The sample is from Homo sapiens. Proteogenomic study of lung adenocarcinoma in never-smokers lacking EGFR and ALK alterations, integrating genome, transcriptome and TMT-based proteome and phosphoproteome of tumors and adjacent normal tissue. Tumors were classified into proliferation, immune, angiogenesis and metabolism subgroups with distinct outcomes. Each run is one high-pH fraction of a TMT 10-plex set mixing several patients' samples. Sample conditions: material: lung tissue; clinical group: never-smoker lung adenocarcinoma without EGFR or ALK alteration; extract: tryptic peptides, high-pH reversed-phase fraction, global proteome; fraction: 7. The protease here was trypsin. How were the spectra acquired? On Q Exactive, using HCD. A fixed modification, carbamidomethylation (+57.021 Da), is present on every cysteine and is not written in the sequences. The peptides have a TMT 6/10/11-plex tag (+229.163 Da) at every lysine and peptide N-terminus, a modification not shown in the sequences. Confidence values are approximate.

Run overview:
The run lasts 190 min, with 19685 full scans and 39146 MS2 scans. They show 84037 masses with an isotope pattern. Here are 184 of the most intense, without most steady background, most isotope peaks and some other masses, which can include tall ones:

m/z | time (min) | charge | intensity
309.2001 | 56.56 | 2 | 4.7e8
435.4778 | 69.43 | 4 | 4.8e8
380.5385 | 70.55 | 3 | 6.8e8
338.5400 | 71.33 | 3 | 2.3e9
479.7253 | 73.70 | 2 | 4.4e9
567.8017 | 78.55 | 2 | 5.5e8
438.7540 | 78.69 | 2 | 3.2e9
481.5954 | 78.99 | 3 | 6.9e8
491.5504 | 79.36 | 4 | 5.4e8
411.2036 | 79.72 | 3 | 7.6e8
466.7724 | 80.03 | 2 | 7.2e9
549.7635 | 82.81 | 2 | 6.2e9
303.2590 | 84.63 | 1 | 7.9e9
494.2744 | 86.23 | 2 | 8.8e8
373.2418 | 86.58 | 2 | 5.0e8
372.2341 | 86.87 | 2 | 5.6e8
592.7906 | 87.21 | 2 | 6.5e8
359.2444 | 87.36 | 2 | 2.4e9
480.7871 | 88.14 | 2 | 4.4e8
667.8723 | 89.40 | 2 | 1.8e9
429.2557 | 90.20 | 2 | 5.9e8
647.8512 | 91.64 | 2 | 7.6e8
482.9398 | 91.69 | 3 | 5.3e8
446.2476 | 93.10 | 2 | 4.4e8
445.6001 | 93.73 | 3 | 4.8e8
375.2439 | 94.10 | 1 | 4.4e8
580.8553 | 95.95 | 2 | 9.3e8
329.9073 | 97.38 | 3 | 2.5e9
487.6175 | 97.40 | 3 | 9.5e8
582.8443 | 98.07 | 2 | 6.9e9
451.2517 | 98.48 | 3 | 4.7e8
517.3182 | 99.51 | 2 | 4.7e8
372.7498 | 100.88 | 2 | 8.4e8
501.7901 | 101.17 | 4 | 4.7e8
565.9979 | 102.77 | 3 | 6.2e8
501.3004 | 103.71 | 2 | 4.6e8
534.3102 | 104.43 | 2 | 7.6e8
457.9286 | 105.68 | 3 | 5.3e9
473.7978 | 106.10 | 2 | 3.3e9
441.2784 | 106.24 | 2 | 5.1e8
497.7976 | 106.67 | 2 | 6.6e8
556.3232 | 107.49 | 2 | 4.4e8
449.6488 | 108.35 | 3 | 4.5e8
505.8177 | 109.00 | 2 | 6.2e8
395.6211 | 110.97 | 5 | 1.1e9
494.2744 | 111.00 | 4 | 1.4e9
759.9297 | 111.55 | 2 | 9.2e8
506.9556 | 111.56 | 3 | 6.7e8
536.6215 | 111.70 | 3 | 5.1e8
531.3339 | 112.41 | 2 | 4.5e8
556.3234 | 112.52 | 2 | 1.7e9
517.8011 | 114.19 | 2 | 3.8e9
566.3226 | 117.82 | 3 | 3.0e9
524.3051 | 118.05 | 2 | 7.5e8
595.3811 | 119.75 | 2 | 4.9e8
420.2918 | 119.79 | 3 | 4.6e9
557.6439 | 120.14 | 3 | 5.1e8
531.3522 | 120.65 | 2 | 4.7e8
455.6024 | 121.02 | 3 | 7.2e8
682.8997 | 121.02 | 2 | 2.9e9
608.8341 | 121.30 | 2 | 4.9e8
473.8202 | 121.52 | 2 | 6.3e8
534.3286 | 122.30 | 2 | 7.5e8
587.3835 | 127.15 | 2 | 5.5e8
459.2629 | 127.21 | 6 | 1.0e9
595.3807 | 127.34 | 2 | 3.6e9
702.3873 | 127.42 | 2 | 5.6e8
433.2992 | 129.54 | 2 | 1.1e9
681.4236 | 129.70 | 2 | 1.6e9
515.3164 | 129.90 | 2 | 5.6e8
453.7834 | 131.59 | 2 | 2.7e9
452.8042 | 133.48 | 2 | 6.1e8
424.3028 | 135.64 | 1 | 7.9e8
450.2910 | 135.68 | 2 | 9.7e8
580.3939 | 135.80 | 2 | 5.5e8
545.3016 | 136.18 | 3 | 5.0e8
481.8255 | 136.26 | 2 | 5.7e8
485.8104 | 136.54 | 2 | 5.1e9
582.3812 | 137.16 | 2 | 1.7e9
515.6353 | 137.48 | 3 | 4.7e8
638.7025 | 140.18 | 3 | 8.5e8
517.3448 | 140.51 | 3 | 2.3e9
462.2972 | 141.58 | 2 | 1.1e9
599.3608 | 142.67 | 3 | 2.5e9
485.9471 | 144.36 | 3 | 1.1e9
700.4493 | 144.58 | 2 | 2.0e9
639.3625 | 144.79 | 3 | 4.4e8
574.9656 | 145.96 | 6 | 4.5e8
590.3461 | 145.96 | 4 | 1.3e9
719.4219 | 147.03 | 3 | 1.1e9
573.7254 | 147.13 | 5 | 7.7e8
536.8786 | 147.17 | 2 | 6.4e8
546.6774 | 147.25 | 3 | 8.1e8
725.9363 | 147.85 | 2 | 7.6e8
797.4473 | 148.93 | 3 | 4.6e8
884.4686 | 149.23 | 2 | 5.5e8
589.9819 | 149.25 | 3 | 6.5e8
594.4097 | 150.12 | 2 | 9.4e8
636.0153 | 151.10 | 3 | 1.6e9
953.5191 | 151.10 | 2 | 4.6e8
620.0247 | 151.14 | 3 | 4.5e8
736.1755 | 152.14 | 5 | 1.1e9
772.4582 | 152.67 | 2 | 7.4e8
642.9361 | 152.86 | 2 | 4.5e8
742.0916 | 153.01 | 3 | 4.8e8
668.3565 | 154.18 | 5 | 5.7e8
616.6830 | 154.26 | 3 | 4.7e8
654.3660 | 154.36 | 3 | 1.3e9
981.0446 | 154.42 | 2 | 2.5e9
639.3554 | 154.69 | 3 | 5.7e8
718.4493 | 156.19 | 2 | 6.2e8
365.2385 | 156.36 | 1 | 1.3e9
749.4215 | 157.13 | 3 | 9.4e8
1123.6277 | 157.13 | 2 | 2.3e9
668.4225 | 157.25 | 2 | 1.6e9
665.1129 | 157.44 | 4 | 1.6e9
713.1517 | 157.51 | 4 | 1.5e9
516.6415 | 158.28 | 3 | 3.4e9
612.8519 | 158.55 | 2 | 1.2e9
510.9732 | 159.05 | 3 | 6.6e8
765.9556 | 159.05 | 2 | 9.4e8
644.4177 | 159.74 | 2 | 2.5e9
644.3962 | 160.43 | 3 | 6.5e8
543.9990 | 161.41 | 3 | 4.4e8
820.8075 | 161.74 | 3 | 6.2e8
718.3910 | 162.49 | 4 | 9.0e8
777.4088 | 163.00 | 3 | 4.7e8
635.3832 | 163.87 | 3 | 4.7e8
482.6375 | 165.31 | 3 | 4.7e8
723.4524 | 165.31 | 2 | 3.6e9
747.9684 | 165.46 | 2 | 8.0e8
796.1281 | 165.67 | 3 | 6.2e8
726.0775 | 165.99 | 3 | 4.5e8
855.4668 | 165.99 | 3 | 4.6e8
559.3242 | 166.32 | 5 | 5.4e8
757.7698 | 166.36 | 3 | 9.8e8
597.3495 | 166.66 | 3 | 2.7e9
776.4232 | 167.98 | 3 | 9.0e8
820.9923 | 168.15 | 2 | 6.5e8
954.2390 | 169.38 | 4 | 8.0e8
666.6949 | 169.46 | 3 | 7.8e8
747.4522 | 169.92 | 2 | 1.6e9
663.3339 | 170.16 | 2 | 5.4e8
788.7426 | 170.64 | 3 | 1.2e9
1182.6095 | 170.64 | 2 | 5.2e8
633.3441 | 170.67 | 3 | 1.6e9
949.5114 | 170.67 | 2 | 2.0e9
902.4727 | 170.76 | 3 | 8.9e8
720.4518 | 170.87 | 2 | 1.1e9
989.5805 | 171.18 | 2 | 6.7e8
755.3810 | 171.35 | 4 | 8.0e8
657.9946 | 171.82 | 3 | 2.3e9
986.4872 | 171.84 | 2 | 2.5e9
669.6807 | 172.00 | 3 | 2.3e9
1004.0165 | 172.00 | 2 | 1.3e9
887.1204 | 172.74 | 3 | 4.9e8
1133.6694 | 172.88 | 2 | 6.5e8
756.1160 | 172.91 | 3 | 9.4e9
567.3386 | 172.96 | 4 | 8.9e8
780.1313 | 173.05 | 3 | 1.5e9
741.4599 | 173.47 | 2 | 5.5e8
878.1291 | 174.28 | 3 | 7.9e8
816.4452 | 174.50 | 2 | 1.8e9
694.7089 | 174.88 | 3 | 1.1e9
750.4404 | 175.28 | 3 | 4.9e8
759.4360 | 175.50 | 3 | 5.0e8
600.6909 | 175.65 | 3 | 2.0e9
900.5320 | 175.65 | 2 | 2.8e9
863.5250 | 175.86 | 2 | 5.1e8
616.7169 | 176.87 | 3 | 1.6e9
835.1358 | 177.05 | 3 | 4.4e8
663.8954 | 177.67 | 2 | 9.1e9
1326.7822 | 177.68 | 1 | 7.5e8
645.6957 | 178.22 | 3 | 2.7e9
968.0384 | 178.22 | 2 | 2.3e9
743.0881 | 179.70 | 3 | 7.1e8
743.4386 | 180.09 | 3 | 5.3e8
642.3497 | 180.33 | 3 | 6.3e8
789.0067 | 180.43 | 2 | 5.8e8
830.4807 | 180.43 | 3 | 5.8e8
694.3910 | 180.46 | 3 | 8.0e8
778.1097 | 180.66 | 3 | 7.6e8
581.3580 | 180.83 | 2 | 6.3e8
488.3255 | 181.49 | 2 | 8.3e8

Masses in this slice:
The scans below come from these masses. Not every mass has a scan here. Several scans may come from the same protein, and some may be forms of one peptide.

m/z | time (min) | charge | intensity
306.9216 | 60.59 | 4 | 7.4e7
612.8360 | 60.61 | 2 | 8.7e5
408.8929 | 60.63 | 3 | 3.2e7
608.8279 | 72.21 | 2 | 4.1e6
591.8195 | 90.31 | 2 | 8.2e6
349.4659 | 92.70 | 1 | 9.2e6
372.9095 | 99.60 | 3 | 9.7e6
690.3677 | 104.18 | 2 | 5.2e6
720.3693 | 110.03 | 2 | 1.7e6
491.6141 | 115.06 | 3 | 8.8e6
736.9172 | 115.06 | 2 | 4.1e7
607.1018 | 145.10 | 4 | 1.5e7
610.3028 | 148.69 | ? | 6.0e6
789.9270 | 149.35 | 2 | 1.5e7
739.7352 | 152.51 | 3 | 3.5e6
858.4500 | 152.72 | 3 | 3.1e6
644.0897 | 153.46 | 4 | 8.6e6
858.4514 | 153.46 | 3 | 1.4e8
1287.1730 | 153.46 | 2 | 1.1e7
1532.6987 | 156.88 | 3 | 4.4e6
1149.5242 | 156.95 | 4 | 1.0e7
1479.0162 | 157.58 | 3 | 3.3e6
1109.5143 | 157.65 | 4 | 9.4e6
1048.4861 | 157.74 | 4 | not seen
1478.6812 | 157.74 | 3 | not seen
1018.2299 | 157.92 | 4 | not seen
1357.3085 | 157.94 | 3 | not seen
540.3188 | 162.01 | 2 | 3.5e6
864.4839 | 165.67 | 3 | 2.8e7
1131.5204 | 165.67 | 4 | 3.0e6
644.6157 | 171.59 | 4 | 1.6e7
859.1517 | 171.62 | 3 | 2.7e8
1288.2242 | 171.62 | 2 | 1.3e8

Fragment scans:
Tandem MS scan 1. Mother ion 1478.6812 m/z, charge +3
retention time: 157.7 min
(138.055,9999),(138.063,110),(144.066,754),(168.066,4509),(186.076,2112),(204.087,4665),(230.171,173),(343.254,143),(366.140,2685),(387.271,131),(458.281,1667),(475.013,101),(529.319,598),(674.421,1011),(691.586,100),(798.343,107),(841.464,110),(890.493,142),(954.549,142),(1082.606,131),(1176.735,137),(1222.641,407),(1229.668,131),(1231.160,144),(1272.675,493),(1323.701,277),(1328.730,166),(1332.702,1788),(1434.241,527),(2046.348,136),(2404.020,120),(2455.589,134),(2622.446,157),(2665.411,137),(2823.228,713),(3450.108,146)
Candidates, best first:
1. LDAPTNLQFVNETDSTVLVR carrying about 1972 Da of N-glycan of unsettled composition, taking the precursor as the M+1 isotope peak (probable, 90%)
Protein: Fibronectin (FN1, P02751)
Assignments:
138.055: oxonium HexNAc fragment
144.066: oxonium HexNAc fragment
168.066: oxonium HexNAc-2H2O
186.076: oxonium HexNAc-H2O
204.087: oxonium HexNAc
230.171: intact tag
343.254: b1
366.140: oxonium HexHexNAc
387.271: y3
458.281: b2
529.319: b3
674.421: y6
841.464: b6
890.493: y8
954.549: b7
1082.606: b8
1229.668: b9
1231.160: Y0++
1328.730: b10
1332.702: Y1++
1434.241: Y2++

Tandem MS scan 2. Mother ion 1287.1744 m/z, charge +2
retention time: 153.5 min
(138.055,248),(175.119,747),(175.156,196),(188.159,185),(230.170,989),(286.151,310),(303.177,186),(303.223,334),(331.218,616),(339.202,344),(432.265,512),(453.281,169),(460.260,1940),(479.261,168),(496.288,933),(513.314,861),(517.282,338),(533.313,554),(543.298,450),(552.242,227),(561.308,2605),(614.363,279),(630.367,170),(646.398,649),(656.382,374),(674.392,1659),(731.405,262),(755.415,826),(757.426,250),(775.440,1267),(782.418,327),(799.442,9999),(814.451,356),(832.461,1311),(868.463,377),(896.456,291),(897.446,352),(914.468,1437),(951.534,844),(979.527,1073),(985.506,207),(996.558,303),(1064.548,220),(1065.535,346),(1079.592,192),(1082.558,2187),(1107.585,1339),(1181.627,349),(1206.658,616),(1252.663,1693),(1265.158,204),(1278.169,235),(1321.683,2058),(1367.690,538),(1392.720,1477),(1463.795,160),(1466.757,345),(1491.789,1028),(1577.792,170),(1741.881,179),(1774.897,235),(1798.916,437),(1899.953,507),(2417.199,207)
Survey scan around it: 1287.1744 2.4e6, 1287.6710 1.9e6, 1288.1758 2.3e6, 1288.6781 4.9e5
Candidates, best first:
1. TETITGFQVDAVPAN[+0.9840]GQTPIQR (secure, 99%)
Protein: Fibronectin (FN1, P02751)
Assignments:
175.119: y1
230.170: intact tag
286.151: y2-NH3
303.177: y2
303.223: a1
331.218: b1
339.202: int(PIQ)
432.265: a2
460.260: b2
496.288: y4-NH3
513.314: y4
533.313: a3
543.298: b3-H2O
561.308: b3
614.363: y5
646.398: a4
656.382: b4-H2O
674.392: b4
757.426: b5-H2O
775.440: b5
782.418: y7-NH3
799.442: y7
814.451: b6-H2O
832.461: b6
896.456: y8-H2O
897.446: y8-NH3
914.468: y8
951.534: a7
979.527: b7
985.506: y9
1064.548: y10-H2O
1065.535: y10-NH3
1079.592: a8
1082.558: y10
1107.585: b8
1181.627: y11
1206.658: b9
1252.663: y12
1278.169: p-H2O++
1321.683: b10
1367.690: y13
1392.720: b11
1463.795: a12
1466.757: y14
1491.789: b12
1577.792: y15-NH3
1741.881: y16
1774.897: b15
1798.916: y17
1899.953: y18

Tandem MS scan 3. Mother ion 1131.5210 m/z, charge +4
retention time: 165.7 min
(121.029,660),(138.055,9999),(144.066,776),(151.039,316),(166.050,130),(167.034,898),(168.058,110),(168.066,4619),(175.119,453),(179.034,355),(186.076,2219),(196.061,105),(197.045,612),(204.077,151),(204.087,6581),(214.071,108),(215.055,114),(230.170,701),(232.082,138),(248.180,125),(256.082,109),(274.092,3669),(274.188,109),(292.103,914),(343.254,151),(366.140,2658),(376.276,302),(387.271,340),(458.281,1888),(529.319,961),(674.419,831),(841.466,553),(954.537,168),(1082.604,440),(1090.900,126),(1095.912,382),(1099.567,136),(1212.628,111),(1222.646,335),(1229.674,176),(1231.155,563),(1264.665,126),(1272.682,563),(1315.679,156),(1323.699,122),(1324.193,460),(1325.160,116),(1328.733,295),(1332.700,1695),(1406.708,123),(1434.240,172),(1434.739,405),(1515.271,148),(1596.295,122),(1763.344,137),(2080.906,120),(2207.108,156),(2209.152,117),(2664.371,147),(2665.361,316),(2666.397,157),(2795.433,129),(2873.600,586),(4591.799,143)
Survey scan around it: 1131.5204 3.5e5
Candidates, best first:
1. LDAPTNLQFVNETDSTVLVR with an N-glycan of about 2061 Da, composition not settled, taking the precursor as the M+1 isotope peak (probable, 90%)
Protein: Fibronectin (FN1, P02751)
Assignments:
138.055: oxonium HexNAc fragment
144.066: oxonium HexNAc fragment
168.066: oxonium HexNAc-2H2O
175.119: y1
186.076: oxonium HexNAc-H2O
204.087: oxonium HexNAc
230.170: intact tag
274.188: y2
343.254: b1
366.140: oxonium HexHexNAc
387.271: y3
458.281: b2
529.319: b3
674.419: y6
841.466: b6
954.537: b7
1082.604: b8
1229.674: b9
1231.155: Y0++
1328.733: b10
1332.700: Y1++
1434.240: Y2++
1434.739: Y2++ isotope
1515.271: Y3++
1596.295: Y4++
2664.371: Y1
2665.361: Y1 isotope

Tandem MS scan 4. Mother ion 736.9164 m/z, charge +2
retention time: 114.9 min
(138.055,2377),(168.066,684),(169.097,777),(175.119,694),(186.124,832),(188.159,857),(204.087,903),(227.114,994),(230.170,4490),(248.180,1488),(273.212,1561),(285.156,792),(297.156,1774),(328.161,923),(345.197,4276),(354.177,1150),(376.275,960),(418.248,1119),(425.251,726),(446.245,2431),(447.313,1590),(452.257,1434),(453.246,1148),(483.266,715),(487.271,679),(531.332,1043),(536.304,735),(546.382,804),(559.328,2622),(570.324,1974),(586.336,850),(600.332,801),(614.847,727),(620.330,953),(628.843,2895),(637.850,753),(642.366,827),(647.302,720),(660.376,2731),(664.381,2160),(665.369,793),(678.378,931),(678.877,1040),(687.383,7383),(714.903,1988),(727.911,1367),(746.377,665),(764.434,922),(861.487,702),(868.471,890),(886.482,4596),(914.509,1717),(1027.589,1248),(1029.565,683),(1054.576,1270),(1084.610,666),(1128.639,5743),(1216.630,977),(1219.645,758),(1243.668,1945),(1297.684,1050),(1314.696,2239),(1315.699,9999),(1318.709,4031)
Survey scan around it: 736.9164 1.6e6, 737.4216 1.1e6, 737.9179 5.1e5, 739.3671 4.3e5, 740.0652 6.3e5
Candidates, best first:
1. DTLTSRPAQGVV (secure, 99%)
Protein: Fibronectin (FN1, P02751)
Assignments:
230.170: intact tag
285.156: int(QGV)
297.156: int(PAQ)
345.197: b1
354.177: int(PAQG)
418.248: a2
446.245: b2
452.257: b6++
453.246: int(PAQGV)
531.332: a3
536.304: b8++
559.328: b3
570.324: y6
600.332: b9++
620.330: b10-NH3++
628.843: b10++
642.366: b4-H2O
660.376: b4
678.378: b11++
678.877: b11++ isotope
727.911: p-H2O++
886.482: b6-NH3
914.509: y9
1027.589: y10
1054.576: b8-NH3
1128.639: y11

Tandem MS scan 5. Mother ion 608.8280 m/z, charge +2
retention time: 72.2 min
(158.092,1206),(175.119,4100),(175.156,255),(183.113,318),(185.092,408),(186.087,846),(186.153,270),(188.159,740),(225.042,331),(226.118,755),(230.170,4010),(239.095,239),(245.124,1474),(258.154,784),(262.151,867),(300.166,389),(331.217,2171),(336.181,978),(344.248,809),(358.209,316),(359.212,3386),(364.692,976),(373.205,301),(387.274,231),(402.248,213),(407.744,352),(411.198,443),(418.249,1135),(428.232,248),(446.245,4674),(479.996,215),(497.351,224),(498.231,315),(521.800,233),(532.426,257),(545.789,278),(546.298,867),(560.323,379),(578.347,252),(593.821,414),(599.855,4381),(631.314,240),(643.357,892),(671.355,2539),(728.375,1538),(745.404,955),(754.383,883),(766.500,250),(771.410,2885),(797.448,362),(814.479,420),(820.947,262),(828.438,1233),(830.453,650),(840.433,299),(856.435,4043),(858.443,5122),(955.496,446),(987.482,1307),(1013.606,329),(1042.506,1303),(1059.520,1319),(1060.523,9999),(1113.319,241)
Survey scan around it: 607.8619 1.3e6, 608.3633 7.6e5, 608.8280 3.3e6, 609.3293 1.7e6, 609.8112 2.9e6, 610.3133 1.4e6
Candidates, best first:
1. ESPQGQVSR (secure, 99%)
Protein: Fibronectin (FN1, P02751)
Assignments:
158.092: y1-NH3
175.119: y1
185.092: int(SP)
186.087: int(QG)
226.118: int(PQ)
230.170: intact tag
245.124: y2-NH3
262.151: y2
331.217: a1
359.212: b1
411.198: int(PQGQ)
418.249: a2
428.232: b2-H2O
446.245: b2
546.298: y5
643.357: a4
671.355: b4
728.375: b5
754.383: y7-NH3
771.410: y7
828.438: a6
840.433: y8-H2O
856.435: b6
858.443: y8
955.496: b7

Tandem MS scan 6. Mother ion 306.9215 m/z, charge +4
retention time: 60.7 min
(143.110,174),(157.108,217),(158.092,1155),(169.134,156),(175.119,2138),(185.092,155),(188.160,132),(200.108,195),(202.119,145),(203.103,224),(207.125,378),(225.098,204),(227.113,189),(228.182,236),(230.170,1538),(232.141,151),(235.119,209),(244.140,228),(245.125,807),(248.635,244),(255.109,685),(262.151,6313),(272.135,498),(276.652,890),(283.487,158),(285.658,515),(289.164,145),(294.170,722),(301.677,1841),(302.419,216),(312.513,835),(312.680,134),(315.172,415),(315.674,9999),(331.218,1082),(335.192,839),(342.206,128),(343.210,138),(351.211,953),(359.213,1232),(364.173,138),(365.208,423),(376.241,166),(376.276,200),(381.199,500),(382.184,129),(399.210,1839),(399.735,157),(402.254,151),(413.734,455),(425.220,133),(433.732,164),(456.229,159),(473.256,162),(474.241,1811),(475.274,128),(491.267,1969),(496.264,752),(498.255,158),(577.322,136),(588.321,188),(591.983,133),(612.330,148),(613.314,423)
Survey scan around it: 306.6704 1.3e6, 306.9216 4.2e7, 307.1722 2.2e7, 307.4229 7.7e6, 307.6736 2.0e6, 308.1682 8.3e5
Candidates, best first:
1. EDRVPHSR (secure, 99%)
Protein: Fibronectin (FN1, P02751)
Assignments:
157.108: y1-H2O
158.092: y1-NH3
175.119: y1
200.108: y3++
207.125: int(PH-CO)
225.098: int(HS)
230.170: intact tag
235.119: int(PH)
244.140: y2-H2O
245.125: y2-NH3
248.635: y4++
262.151: y2
272.135: int(DR)
289.164: y5-H2O++
302.419: p-H2O++++
315.674: b3++
331.218: a1
359.213: b1
365.208: b4++
381.199: y3-H2O
382.184: y3-NH3
399.210: y3
413.734: b5++
425.220: y7-NH3++
433.732: y7++
456.229: b2-H2O
473.256: b6-H2O++
474.241: b2
496.264: y4
577.322: y5-H2O
612.330: b3-H2O
613.314: b3-NH3

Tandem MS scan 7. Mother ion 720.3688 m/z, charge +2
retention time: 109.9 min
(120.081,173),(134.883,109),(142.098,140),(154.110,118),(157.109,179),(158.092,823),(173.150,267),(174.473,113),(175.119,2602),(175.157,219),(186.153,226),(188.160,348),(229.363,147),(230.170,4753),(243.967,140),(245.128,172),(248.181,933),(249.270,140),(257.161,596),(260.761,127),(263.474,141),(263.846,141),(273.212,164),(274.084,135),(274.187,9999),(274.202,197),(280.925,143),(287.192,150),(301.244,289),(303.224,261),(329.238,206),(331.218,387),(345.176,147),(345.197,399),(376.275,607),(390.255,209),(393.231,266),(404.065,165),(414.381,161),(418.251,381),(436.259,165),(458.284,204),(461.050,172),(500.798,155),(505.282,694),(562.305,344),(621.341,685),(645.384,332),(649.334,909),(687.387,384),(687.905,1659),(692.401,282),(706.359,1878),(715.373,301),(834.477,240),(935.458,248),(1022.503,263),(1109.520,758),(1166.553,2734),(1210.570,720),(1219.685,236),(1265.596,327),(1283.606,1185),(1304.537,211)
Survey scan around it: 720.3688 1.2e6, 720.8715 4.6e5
Candidates, best first:
1. TSSGSGPFTDVR (secure, 99%)
Protein: Fibronectin (FN1, P02751)
Assignments:
120.081: F immonium
157.109: y1-H2O
158.092: y1-NH3
175.119: y1
230.170: intact tag
245.128: int(PF)
257.161: y2-NH3
274.187: y2
303.224: a1
331.218: b1
390.255: a2
418.251: b2
505.282: b3
562.305: b4
621.341: a5
649.334: b5
706.359: b6
935.458: y9
1022.503: y10
1109.520: y11
1166.553: b10

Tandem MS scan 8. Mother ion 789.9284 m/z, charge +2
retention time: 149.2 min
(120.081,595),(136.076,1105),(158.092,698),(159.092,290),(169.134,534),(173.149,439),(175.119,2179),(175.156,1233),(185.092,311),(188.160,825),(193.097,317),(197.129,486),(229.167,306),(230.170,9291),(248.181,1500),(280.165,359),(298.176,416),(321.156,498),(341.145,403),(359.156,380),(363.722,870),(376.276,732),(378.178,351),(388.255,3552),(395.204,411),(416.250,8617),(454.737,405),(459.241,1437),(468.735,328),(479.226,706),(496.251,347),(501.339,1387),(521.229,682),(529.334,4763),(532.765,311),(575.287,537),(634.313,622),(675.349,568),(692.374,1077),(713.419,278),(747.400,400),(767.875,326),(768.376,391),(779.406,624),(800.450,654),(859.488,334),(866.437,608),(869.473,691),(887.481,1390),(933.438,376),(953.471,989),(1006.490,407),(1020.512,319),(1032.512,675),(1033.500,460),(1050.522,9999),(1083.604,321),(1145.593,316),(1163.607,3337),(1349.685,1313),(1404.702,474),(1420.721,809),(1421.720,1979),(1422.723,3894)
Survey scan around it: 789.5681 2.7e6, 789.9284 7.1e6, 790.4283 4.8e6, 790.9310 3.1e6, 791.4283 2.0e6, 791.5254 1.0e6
Candidates, best first:
1. WLPSSSPVTGYR (secure, 99%)
Protein: Fibronectin (FN1, P02751)
Assignments:
136.076: Y immonium
158.092: y1-NH3
159.092: W immonium
169.134: int(PV-CO)
175.119: y1
185.092: int(PS)
197.129: int(PV)
230.170: intact tag
280.165: int(LPS-H2O)
298.176: int(LPS)
321.156: y2-NH3
359.156: int(PSSS)
378.178: y3-NH3
388.255: a1
395.204: y3
416.250: b1
479.226: y4-NH3
496.251: y4
501.339: a2
529.334: b2
675.349: y6-NH3
692.374: y6
713.419: b4
779.406: y7
800.450: b5
859.488: a6
866.437: y8
869.473: b6-H2O
887.481: b6
953.471: y9
1032.512: y10-H2O
1033.500: y10-NH3
1050.522: y10
1083.604: b8
1145.593: y11-H2O
1163.607: y11

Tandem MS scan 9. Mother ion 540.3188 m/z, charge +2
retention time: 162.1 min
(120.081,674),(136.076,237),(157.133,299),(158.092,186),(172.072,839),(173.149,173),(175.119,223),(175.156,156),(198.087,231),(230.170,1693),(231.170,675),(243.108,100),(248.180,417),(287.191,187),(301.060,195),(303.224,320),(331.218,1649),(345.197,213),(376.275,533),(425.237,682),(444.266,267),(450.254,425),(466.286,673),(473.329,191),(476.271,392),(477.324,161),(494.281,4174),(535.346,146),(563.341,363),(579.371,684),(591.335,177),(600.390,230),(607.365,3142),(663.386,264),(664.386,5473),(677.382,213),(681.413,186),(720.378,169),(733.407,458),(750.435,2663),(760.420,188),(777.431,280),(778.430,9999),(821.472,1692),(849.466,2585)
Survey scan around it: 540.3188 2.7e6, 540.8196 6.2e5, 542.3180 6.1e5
Candidates, best first:
1. TYLGNALV (secure, 99%)
Protein: Fibronectin (FN1, P02751)
Assignments:
136.076: Y immonium
172.072: int(GN)
230.170: intact tag
231.170: y2
243.108: int(GNA)
303.224: a1
331.218: b1
466.286: a2
476.271: b2-H2O
494.281: b2
579.371: a3
607.365: b3
664.386: b4
750.435: a5
760.420: b5-H2O
778.430: b5
821.472: a6
849.466: b6

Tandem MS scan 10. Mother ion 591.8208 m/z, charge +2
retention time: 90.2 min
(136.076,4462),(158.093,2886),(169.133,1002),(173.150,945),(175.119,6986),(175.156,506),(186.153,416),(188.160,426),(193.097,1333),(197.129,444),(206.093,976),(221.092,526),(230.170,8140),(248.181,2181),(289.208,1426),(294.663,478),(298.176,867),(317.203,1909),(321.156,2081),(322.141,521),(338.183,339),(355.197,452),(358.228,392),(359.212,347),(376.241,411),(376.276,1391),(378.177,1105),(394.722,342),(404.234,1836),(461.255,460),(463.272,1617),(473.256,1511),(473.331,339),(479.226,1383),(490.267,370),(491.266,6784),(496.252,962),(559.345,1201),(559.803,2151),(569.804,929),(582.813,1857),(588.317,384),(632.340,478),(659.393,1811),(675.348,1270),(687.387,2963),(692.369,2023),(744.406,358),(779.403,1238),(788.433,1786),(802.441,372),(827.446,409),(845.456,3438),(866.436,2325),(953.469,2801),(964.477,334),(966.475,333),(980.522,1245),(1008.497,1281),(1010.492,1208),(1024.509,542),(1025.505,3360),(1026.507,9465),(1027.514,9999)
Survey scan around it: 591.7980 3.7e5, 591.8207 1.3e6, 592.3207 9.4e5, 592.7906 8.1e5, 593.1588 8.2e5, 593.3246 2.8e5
Against scan 8, the neutral mass is about 396.22 Da lighter. The peaks in common include scan 8's y1, y4, y6, y7 and y8. Moved by the same mass: scan 8's b4 to 317.203 (b1 here), b5 to 404.234 (b2 here), b6 to 491.266 (b3 here), b8 to 687.387 (b5 here).
Candidates, best first:
1. SSSPVTGYR (secure, 99%)
Protein: Fibronectin (FN1, P02751)
Assignments:
136.076: Y immonium
158.093: y1-NH3
169.133: int(PV-CO)
175.119: y1
193.097: int(GY-CO)
197.129: int(PV)
221.092: int(GY)
230.170: intact tag
289.208: a1
298.176: int(PVT)
317.203: b1
321.156: y2-NH3
322.141: int(TGY)
338.183: y2
355.197: int(PVTG)
376.241: a2
378.177: y3-NH3
404.234: b2
463.272: a3
473.256: b3-H2O
479.226: y4-NH3
491.266: b3
496.252: y4
582.813: p-H2O++
588.317: b4
659.393: a5
675.348: y6-NH3
687.387: b5
692.369: y6
779.403: y7
788.433: b6
827.446: b7-H2O
845.456: b7
866.436: y8

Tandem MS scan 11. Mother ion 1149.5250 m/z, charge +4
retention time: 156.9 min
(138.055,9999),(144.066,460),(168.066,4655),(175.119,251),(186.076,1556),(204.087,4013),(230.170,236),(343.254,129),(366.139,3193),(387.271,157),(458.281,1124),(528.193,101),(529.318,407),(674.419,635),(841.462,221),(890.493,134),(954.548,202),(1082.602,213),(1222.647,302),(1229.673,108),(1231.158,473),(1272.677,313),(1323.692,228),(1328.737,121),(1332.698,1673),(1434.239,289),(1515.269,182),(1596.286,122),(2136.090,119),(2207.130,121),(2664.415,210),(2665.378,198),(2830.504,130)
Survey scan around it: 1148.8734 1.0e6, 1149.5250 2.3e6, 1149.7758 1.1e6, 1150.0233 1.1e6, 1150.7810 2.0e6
Candidates, best first:
1. LDAPTNLQFVNETDSTVLVR plus an N-glycan near 2134 Da; its composition is open (probable, 90%)
Protein: Fibronectin (FN1, P02751)
Assignments:
138.055: oxonium HexNAc fragment
144.066: oxonium HexNAc fragment
168.066: oxonium HexNAc-2H2O
175.119: y1
186.076: oxonium HexNAc-H2O
204.087: oxonium HexNAc
230.170: intact tag
343.254: b1
366.139: oxonium HexHexNAc
387.271: y3
458.281: b2
528.193: oxonium Hex2HexNAc
529.318: b3
674.419: y6
841.462: b6
890.493: y8
954.548: b7
1082.602: b8
1229.673: b9
1231.158: Y0++
1328.737: b10
1332.698: Y1++
1434.239: Y2++
1515.269: Y3++
1596.286: Y4++
2664.415: Y1

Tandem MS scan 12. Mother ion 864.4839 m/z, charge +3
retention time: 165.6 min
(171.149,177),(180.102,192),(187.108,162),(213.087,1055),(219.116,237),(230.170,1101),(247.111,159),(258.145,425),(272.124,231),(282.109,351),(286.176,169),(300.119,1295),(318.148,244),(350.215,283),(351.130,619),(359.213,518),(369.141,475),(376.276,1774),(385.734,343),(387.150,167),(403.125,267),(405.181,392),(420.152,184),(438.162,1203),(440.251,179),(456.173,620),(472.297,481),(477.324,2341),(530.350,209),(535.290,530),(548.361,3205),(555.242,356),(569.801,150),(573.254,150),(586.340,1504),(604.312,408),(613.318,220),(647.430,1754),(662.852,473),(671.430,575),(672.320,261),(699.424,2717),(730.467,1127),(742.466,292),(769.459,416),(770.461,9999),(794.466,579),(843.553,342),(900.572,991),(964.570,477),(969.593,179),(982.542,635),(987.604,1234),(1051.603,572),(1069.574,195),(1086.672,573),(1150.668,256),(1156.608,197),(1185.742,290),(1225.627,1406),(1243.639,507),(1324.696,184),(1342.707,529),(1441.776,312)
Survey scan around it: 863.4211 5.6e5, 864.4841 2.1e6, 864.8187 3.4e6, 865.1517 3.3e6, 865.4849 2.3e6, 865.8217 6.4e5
Candidates, best first:
1. EINLAPDSSSVVVSGLM[+15.9949]VATK (secure, 99%)
Protein: Fibronectin (FN1, P02751)
Assignments:
187.108: int(SV)
213.087: int(PD)
219.116: int(M[+15.9949]V-CO)
230.170: intact tag
247.111: int(M[+15.9949]V)
258.145: int(SGL)
282.109: int(PDS-H2O)
286.176: int(SVV)
300.119: int(PDS)
318.148: int(GLM[+15.9949])
359.213: b1
376.276: y1
387.150: int(PDSS)
405.181: int(SGLM[+15.9949])
472.297: b2
477.324: y2
530.350: y3-H2O
548.361: y3
573.254: int(PDSSSV)
586.340: b3
647.430: y4
671.430: a4
699.424: b4
730.467: y5-CH4SO
742.466: a5
770.461: b5
794.466: y5
843.553: y6-CH4SO
900.572: y7-CH4SO
964.570: y7
982.542: b7
987.604: y8-CH4SO
1051.603: y8
1069.574: b8
1086.672: y9-CH4SO
1150.668: y9
1156.608: b9
1185.742: y10-CH4SO
1225.627: b10-H2O
1243.639: b10
1324.696: b11-H2O
1342.707: b11
1441.776: b12

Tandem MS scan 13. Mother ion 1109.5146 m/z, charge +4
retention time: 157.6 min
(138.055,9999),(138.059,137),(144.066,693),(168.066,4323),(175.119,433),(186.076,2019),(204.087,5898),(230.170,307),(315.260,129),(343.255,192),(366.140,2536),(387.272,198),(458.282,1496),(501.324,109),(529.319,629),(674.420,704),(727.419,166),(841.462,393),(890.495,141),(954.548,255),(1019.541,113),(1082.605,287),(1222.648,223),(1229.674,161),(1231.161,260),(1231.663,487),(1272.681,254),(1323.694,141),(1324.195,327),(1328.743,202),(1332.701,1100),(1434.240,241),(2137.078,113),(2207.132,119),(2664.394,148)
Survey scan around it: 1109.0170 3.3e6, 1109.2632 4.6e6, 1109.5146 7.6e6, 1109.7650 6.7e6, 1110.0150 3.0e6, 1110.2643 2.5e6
Candidates, best first:
1. LDAPTNLQFVNETDSTVLVR with an N-glycan of about 1972 Da, composition not settled, taking the precursor as the M+2 isotope peak (probable, 90%)
Protein: Fibronectin (FN1, P02751)
Assignments:
138.055: oxonium HexNAc fragment
144.066: oxonium HexNAc fragment
168.066: oxonium HexNAc-2H2O
175.119: y1
186.076: oxonium HexNAc-H2O
204.087: oxonium HexNAc
230.170: intact tag
315.260: a1
343.255: b1
366.140: oxonium HexHexNAc
387.272: y3
458.282: b2
501.324: a3
529.319: b3
674.420: y6
727.419: b5
841.462: b6
890.495: y8
954.548: b7
1019.541: y9
1082.605: b8
1229.674: b9
1231.161: Y0++
1231.663: Y0++ isotope
1328.743: b10
1332.701: Y1++
1434.240: Y2++
2664.394: Y1

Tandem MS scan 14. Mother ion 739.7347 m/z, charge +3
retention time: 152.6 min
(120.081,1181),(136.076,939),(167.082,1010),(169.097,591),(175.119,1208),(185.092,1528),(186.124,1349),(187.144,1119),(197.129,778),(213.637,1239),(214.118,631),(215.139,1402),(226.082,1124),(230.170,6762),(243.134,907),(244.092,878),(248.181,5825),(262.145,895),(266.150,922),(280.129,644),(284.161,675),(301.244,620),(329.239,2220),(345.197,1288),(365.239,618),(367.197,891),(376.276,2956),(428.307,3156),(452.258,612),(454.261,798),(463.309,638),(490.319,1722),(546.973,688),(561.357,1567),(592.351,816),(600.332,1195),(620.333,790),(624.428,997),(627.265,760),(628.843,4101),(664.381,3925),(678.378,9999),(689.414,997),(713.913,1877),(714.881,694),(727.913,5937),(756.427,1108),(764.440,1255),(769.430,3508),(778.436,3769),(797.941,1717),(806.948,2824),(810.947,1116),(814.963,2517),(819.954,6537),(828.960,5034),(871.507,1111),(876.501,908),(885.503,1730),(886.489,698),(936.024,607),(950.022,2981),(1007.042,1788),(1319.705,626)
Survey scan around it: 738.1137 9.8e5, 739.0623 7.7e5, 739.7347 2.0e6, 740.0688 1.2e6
Against scan 4, this peptide measures about 744.36 Da heavier. The peaks in common include that scan's b1, b6++, b9++, b10++ and b11++.
Candidates, best first:
1. DTLTSRPAQGVVTTLENVS (secure, 99%)
Protein: Fibronectin (FN1, P02751)
Assignments:
169.097: int(PA)
186.124: int(NV-CO)
187.144: int(TL-CO)
197.129: int(TL-H2O)
214.118: int(NV)
215.139: int(TL)
226.082: int(EN-H2O)
230.170: intact tag
243.134: int(LE)
244.092: int(EN)
345.197: b1
452.258: b6++
600.332: b9++
620.333: b10-NH3++
628.843: b10++
678.378: b11++
727.913: b12++
769.430: b13-H2O++
778.436: b13++
819.954: b14-H2O++
828.960: b14++
876.501: b15-H2O++
885.503: b15++
886.489: y17++
950.022: b16++
1007.042: b17++

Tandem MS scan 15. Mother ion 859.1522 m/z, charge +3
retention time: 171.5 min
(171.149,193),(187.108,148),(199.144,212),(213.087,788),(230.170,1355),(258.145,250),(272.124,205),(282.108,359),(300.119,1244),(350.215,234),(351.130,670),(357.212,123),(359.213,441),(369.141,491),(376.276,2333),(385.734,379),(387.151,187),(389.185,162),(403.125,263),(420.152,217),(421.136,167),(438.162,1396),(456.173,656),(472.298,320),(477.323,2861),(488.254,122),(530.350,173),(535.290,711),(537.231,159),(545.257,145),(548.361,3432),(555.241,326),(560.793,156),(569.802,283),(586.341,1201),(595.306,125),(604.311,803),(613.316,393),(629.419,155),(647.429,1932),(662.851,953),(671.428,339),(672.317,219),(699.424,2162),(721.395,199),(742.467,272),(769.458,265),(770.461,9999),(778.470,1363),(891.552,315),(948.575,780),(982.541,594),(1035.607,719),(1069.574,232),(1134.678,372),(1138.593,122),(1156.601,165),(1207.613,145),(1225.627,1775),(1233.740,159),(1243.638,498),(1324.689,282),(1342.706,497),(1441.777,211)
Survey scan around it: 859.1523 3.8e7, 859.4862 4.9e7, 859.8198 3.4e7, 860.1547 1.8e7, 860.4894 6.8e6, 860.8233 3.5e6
Relative to scan 12, the neutral mass is about 16.00 Da lighter. Recurring here: scan 12's b9, b10, b11, b12, y1, y2, y3 and y4. Moved by the same mass: that scan's y5 to 778.470, y7 to 948.575, y8 to 1035.607, y9 to 1134.678.
Candidates, best first:
1. EINLAPDSSSVVVSGLMVATK (secure, 99%)
Protein: Fibronectin (FN1, P02751)
Assignments:
171.149: int(VV-CO)
187.108: int(SV)
199.144: int(VV)
213.087: int(PD)
230.170: intact tag
258.145: int(SGL)
282.108: int(PDS-H2O)
300.119: int(PDS)
357.212: int(VSGL)
359.213: b1
376.276: y1
387.151: int(PDSS)
389.185: int(SGLM)
472.298: b2
477.323: y2
530.350: y3-H2O
548.361: y3
586.341: b3
629.419: y4-H2O
647.429: y4
671.428: a4
699.424: b4
742.467: a5
770.461: b5
778.470: y5
891.552: y6
948.575: y7
982.541: b7
1035.607: y8
1069.574: b8
1134.678: y9
1138.593: b9-H2O
1156.601: b9
1225.627: b10-H2O
1233.740: y10
1243.638: b10
1324.689: b11-H2O
1342.706: b11
1441.777: b12

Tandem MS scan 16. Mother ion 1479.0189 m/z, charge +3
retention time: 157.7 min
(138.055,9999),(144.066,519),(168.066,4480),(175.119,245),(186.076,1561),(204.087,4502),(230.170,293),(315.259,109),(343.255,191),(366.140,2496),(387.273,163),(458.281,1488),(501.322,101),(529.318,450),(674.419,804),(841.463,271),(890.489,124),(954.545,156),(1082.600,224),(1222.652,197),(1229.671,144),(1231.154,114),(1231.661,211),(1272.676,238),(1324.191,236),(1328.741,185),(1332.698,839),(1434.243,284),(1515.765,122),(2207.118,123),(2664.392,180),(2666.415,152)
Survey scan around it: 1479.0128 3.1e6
Candidates, best first:
1. LDAPTNLQFVNETDSTVLVR with an N-glycan of about 1972 Da, composition not settled, taking the precursor as the M+2 isotope peak (probable, 90%)
Protein: Fibronectin (FN1, P02751)
Assignments:
138.055: oxonium HexNAc fragment
144.066: oxonium HexNAc fragment
168.066: oxonium HexNAc-2H2O
175.119: y1
186.076: oxonium HexNAc-H2O
204.087: oxonium HexNAc
230.170: intact tag
315.259: a1
343.255: b1
366.140: oxonium HexHexNAc
387.273: y3
458.281: b2
501.322: a3
529.318: b3
674.419: y6
841.463: b6
890.489: y8
954.545: b7
1082.600: b8
1229.671: b9
1231.154: Y0++
1231.661: Y0++ isotope
1328.741: b10
1332.698: Y1++
1434.243: Y2++
2664.392: Y1

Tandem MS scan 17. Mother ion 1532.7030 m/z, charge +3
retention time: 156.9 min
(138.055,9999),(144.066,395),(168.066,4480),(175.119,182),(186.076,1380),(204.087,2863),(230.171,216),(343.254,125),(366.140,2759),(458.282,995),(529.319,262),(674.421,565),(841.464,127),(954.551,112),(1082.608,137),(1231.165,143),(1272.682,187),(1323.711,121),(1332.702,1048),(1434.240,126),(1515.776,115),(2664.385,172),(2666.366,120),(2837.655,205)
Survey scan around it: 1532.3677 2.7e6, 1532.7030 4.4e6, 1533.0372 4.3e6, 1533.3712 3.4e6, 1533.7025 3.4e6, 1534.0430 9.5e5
Candidates, best first:
1. LDAPTNLQFVNETDSTVLVR, glycosylated (about 2134 Da of glycan, composition uncertain), taking the precursor as the M+1 isotope peak (probable, 90%)
Protein: Fibronectin (FN1, P02751)
Assignments:
138.055: oxonium HexNAc fragment
144.066: oxonium HexNAc fragment
168.066: oxonium HexNAc-2H2O
175.119: y1
186.076: oxonium HexNAc-H2O
204.087: oxonium HexNAc
230.171: intact tag
343.254: b1
366.140: oxonium HexHexNAc
458.282: b2
529.319: b3
674.421: y6
841.464: b6
954.551: b7
1082.608: b8
1231.165: Y0++
1332.702: Y1++
1434.240: Y2++
2664.385: Y1

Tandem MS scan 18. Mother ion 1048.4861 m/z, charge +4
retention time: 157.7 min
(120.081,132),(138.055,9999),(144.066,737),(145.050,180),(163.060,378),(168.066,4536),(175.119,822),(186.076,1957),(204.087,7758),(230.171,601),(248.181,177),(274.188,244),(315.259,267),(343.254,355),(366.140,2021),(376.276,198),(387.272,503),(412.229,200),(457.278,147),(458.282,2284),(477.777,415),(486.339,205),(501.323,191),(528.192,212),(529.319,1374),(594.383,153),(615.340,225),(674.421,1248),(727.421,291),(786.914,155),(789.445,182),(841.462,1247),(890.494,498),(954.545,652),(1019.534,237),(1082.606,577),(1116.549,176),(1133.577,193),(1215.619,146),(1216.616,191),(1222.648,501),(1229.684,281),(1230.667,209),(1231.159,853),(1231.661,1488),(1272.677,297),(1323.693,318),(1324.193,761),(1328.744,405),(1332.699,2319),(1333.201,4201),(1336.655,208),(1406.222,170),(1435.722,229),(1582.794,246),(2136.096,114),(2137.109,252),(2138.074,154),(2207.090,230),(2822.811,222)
Candidates, best first:
1. LDAPTNLQFVNETDSTVLVR plus an N-glycan near 1728 Da; its composition is open, taking the precursor as the M+2 isotope peak (probable, 90%)
Protein: Fibronectin (FN1, P02751)
Assignments:
120.081: F immonium
138.055: oxonium HexNAc fragment
144.066: oxonium HexNAc fragment
168.066: oxonium HexNAc-2H2O
175.119: y1
186.076: oxonium HexNAc-H2O
204.087: oxonium HexNAc
230.171: intact tag
274.188: y2
315.259: a1
343.254: b1
366.140: oxonium HexHexNAc
387.272: y3
458.282: b2
486.339: y4
501.323: a3
528.192: oxonium Hex2HexNAc
529.319: b3
674.421: y6
727.421: b5
789.445: y7
841.462: b6
890.494: y8
954.545: b7
1019.534: y9
1082.606: b8
1116.549: y10-NH3
1133.577: y10
1215.619: y11-NH3
1216.616: y11-NH3 isotope
1229.684: b9
1231.159: Y0++
1231.661: Y0++ isotope
1328.744: b10
1332.699: Y1++
1333.201: Y1++ isotope

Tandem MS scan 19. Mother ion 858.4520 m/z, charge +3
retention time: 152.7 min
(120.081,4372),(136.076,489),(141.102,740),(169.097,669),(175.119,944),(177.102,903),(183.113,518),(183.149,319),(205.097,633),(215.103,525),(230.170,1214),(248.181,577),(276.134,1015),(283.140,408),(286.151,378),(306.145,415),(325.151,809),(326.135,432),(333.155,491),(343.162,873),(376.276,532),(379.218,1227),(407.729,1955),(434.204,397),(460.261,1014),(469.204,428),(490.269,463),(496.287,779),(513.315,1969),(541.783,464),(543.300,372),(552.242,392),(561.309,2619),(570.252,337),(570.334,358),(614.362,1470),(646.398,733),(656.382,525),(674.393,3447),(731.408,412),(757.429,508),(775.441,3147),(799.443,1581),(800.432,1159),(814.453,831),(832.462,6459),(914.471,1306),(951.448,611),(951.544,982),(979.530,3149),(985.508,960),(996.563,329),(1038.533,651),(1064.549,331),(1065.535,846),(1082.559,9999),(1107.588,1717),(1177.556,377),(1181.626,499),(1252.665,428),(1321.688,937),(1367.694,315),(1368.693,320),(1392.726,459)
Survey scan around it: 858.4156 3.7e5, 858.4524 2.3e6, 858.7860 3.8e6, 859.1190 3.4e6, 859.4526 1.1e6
The same neutral mass as scan 2, at another charge. Recurring here: scan 2's y5, y7, y8, y9, y10, y11, y12 and y13.
Candidates, best first:
1. TETITGFQVDAVPAN[+0.9840]GQTPIQR (probable, 95%)
Protein: Fibronectin (FN1, P02751)
Assignments:
120.081: F immonium
141.102: int(PA-CO)
169.097: int(PA)
175.119: y1
177.102: int(GF-CO)
205.097: int(GF)
215.103: int(VD)
230.170: intact tag
276.134: int(FQ)
286.151: y2-NH3
306.145: int(TGF)
333.155: int(GFQ)
343.162: int(QVD)
434.204: int(TGFQ)
460.261: b2
469.204: int(PAN[+0.9840]GQ)
496.287: y4-NH3
513.315: y4
541.783: y10++
543.300: b3-H2O
561.309: b3
570.252: int(PAN[+0.9840]GQT)
614.362: y5
646.398: a4
656.382: b4-H2O
674.393: b4
757.429: b5-H2O
775.441: b5
799.443: y7
814.453: b6-H2O
832.462: b6
914.471: y8
979.530: b7
985.508: y9
1064.549: y10-H2O
1065.535: y10-NH3
1082.559: y10
1107.588: b8
1181.626: y11
1252.665: y12
1321.688: b10
1367.694: y13
1368.693: y13 isotope
1392.726: b11

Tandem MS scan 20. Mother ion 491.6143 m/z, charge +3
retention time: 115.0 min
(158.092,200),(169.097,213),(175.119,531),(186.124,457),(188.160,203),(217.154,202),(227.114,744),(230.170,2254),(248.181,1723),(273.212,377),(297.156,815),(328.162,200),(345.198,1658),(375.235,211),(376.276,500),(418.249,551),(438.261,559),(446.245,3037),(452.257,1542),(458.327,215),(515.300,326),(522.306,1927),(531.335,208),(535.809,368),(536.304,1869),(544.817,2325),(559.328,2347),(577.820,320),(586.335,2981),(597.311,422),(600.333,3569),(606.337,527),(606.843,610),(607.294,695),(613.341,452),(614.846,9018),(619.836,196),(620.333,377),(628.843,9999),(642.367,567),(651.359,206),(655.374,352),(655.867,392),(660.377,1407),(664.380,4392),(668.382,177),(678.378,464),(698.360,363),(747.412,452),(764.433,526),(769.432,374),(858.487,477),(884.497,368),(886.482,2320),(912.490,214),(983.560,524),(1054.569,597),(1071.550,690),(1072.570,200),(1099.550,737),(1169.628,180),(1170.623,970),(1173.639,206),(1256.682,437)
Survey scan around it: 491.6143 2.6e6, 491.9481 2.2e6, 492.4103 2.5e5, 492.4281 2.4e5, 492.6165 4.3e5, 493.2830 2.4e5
Same neutral mass as scan 4, at another charge and at about the same time. The peaks in common include scan 4's b2, b3, b4, b6++, b8++, b9++, b10++ and b11++.
Candidates, best first:
1. DTLTSRPAQGVV (secure, 99%)
Protein: Fibronectin (FN1, P02751)
Assignments:
169.097: int(PA)
217.154: y2
230.170: intact tag
297.156: int(PAQ)
345.198: b1
418.249: a2
446.245: b2
452.257: b6++
531.335: a3
536.304: b8++
559.328: b3
600.333: b9++
619.836: b10-H2O++
620.333: b10-NH3++
628.843: b10++
642.367: b4-H2O
660.377: b4
678.378: b11++
747.412: b5
886.482: b6-NH3
1054.569: b8-NH3
1256.682: b10

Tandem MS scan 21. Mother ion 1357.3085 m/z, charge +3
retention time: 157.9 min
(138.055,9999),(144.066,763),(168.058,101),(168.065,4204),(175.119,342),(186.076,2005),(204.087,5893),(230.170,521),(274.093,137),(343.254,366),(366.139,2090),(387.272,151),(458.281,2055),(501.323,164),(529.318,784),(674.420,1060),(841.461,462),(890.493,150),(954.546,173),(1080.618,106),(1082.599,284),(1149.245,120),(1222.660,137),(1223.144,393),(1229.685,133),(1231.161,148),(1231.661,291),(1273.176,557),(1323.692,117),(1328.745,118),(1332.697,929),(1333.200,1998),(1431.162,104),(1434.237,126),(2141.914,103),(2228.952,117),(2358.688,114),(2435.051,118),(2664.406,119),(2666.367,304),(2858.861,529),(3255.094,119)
Candidates, best first:
1. LDAPTNLQFVNETDSTVLVR, glycosylated (about 1607 Da of glycan, composition uncertain), taking the precursor as the M+2 isotope peak (probable, 90%)
Protein: Fibronectin (FN1, P02751)
Assignments:
138.055: oxonium HexNAc fragment
144.066: oxonium HexNAc fragment
168.065: oxonium HexNAc-2H2O
175.119: y1
186.076: oxonium HexNAc-H2O
204.087: oxonium HexNAc
230.170: intact tag
343.254: b1
366.139: oxonium HexHexNAc
387.272: y3
458.281: b2
501.323: a3
529.318: b3
674.420: y6
841.461: b6
890.493: y8
954.546: b7
1082.599: b8
1231.161: Y0++
1231.661: Y0++ isotope
1328.745: b10
1332.697: Y1++
1333.200: Y1++ isotope
1434.237: Y2++
2664.406: Y1

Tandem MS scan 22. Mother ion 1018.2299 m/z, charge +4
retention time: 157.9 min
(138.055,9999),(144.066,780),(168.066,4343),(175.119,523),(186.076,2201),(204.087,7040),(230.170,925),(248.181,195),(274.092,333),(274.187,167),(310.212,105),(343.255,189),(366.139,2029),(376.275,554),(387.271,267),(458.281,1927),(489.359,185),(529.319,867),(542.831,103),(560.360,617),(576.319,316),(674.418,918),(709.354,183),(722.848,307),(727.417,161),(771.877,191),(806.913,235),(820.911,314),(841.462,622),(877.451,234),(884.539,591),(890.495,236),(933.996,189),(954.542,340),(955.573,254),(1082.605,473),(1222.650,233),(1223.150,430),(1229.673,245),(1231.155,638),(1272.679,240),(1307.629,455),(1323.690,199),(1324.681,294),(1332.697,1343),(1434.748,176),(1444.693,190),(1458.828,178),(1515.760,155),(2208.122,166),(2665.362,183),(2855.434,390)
Candidates, best first:
1. LDAPTNLQFVNETDSTVLVR with an N-glycan of about 1607 Da, composition not settled, taking the precursor as the M+2 isotope peak (probable, 90%)
Protein: Fibronectin (FN1, P02751)
Assignments:
138.055: oxonium HexNAc fragment
144.066: oxonium HexNAc fragment
168.066: oxonium HexNAc-2H2O
175.119: y1
186.076: oxonium HexNAc-H2O
204.087: oxonium HexNAc
230.170: intact tag
274.187: y2
343.255: b1
366.139: oxonium HexHexNAc
387.271: y3
458.281: b2
529.319: b3
674.418: y6
727.417: b5
841.462: b6
890.495: y8
954.542: b7
1082.605: b8
1229.673: b9
1231.155: Y0++
1332.697: Y1++

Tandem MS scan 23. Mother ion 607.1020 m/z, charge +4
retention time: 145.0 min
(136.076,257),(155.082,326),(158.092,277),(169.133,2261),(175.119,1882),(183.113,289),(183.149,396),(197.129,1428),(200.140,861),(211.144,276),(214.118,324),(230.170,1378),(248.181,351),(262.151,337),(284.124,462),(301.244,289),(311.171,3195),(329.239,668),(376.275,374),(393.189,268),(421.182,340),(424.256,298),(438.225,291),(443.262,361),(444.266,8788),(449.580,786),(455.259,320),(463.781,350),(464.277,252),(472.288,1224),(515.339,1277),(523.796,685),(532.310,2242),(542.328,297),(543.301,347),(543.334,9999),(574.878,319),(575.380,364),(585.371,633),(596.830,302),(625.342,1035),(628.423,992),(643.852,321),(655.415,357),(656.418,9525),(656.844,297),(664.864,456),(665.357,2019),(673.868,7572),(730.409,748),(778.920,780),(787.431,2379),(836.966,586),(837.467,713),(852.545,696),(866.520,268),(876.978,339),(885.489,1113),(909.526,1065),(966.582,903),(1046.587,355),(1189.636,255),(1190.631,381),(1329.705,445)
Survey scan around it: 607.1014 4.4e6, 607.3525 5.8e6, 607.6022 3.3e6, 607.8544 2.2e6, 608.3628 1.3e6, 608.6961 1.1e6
Candidates, best first:
1. VDVIPVNLPGEHGQRLPISR (secure, 99%)
Protein: Fibronectin (FN1, P02751)
Assignments:
155.082: int(PG)
158.092: y1-NH3
169.133: int(PV-CO)
175.119: y1
183.149: int(IP-CO)
197.129: int(PV)
211.144: int(IP)
214.118: int(VN)
230.170: intact tag
262.151: y2
284.124: int(PGE)
301.244: a1
311.171: int(PVN)
329.239: b1
421.182: int(PGEH)
424.256: int(IPVN)
444.266: b2
449.580: y12+++
455.259: y4-NH3
463.781: y8++
472.288: y4
515.339: a3
523.796: y9-NH3++
532.310: y9++
543.334: b3
585.371: y5
596.830: y10++
625.342: y11++
628.423: a4
656.418: b4
664.864: y12-H2O++
665.357: y12-NH3++
673.868: y12++
730.409: y13++
787.431: y14++
836.966: y15++
837.467: y15++ isotope
852.545: b6
876.978: y16-NH3++
885.489: y16++
909.526: y8-NH3
966.582: b7
1046.587: y9-NH3
1329.705: y12-NH3

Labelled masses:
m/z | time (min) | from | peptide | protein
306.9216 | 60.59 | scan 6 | EDRVPHSR | FN1
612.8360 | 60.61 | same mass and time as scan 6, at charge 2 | EDRVPHSR | FN1
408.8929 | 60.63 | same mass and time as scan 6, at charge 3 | EDRVPHSR | FN1
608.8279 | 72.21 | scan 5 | ESPQGQVSR | FN1
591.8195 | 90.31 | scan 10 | SSSPVTGYR | FN1
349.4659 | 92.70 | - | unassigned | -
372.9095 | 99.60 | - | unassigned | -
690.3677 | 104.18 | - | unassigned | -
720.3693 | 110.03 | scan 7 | TSSGSGPFTDVR | FN1
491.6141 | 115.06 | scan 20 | DTLTSRPAQGVV | FN1
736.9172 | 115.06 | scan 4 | DTLTSRPAQGVV | FN1
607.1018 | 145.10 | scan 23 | VDVIPVNLPGEHGQRLPISR | FN1
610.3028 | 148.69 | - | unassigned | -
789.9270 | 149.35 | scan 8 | WLPSSSPVTGYR | FN1
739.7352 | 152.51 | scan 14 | DTLTSRPAQGVVTTLENVS | FN1
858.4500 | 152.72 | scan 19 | TETITGFQVDAVPAN[+0.9840]GQTPIQR | FN1
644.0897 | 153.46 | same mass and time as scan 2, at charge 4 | TETITGFQVDAVPAN[+0.9840]GQTPIQR | FN1
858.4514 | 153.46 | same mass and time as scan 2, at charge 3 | TETITGFQVDAVPAN[+0.9840]GQTPIQR | FN1
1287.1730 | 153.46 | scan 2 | TETITGFQVDAVPAN[+0.9840]GQTPIQR | FN1
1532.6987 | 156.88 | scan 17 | LDAPTNLQFVNETDSTVLVR plus an N-glycan near 2134 Da; its composition is open, taking the precursor as the M+1 isotope peak | FN1
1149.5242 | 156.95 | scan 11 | LDAPTNLQFVNETDSTVLVR, glycosylated (about 2134 Da of glycan, composition uncertain) | FN1
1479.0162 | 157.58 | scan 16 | LDAPTNLQFVNETDSTVLVR plus an N-glycan near 1972 Da; its composition is open, taking the precursor as the M+2 isotope peak | FN1
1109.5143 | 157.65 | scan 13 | LDAPTNLQFVNETDSTVLVR with an N-glycan of about 1972 Da, composition not settled, taking the precursor as the M+2 isotope peak | FN1
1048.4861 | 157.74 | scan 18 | LDAPTNLQFVNETDSTVLVR plus an N-glycan near 1728 Da; its composition is open, taking the precursor as the M+2 isotope peak | FN1
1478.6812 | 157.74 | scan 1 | LDAPTNLQFVNETDSTVLVR, glycosylated (about 1972 Da of glycan, composition uncertain), taking the precursor as the M+1 isotope peak | FN1
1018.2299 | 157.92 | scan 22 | LDAPTNLQFVNETDSTVLVR plus an N-glycan near 1607 Da; its composition is open, taking the precursor as the M+2 isotope peak | FN1
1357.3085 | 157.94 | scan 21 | LDAPTNLQFVNETDSTVLVR carrying about 1607 Da of N-glycan of unsettled composition, taking the precursor as the M+2 isotope peak | FN1
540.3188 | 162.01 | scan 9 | TYLGNALV | FN1
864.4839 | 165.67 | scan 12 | EINLAPDSSSVVVSGLM[+15.9949]VATK | FN1
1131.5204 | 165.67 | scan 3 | LDAPTNLQFVNETDSTVLVR with an N-glycan of about 2061 Da, composition not settled, taking the precursor as the M+1 isotope peak | FN1
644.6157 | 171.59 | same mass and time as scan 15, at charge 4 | EINLAPDSSSVVVSGLMVATK | FN1
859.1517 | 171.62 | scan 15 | EINLAPDSSSVVVSGLMVATK | FN1
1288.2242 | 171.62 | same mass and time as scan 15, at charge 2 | EINLAPDSSSVVVSGLMVATK | FN1

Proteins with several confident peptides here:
- Scans 1, 2, 3, 4, 5, 6, 7, 8, 9, 10, 11, 12, 13, 14, 15, 16, 17, 18, 19, 20, 21, 22 and 23: 12 peptides of Fibronectin (FN1, P02751). These scans cover residues 68-75, 279-290, 939-958, 997-1016, 1494-1501, 1653-1664, 1744-1752, 1858-1878, 1888-1906 and 1929-1950 of its 2477 residues.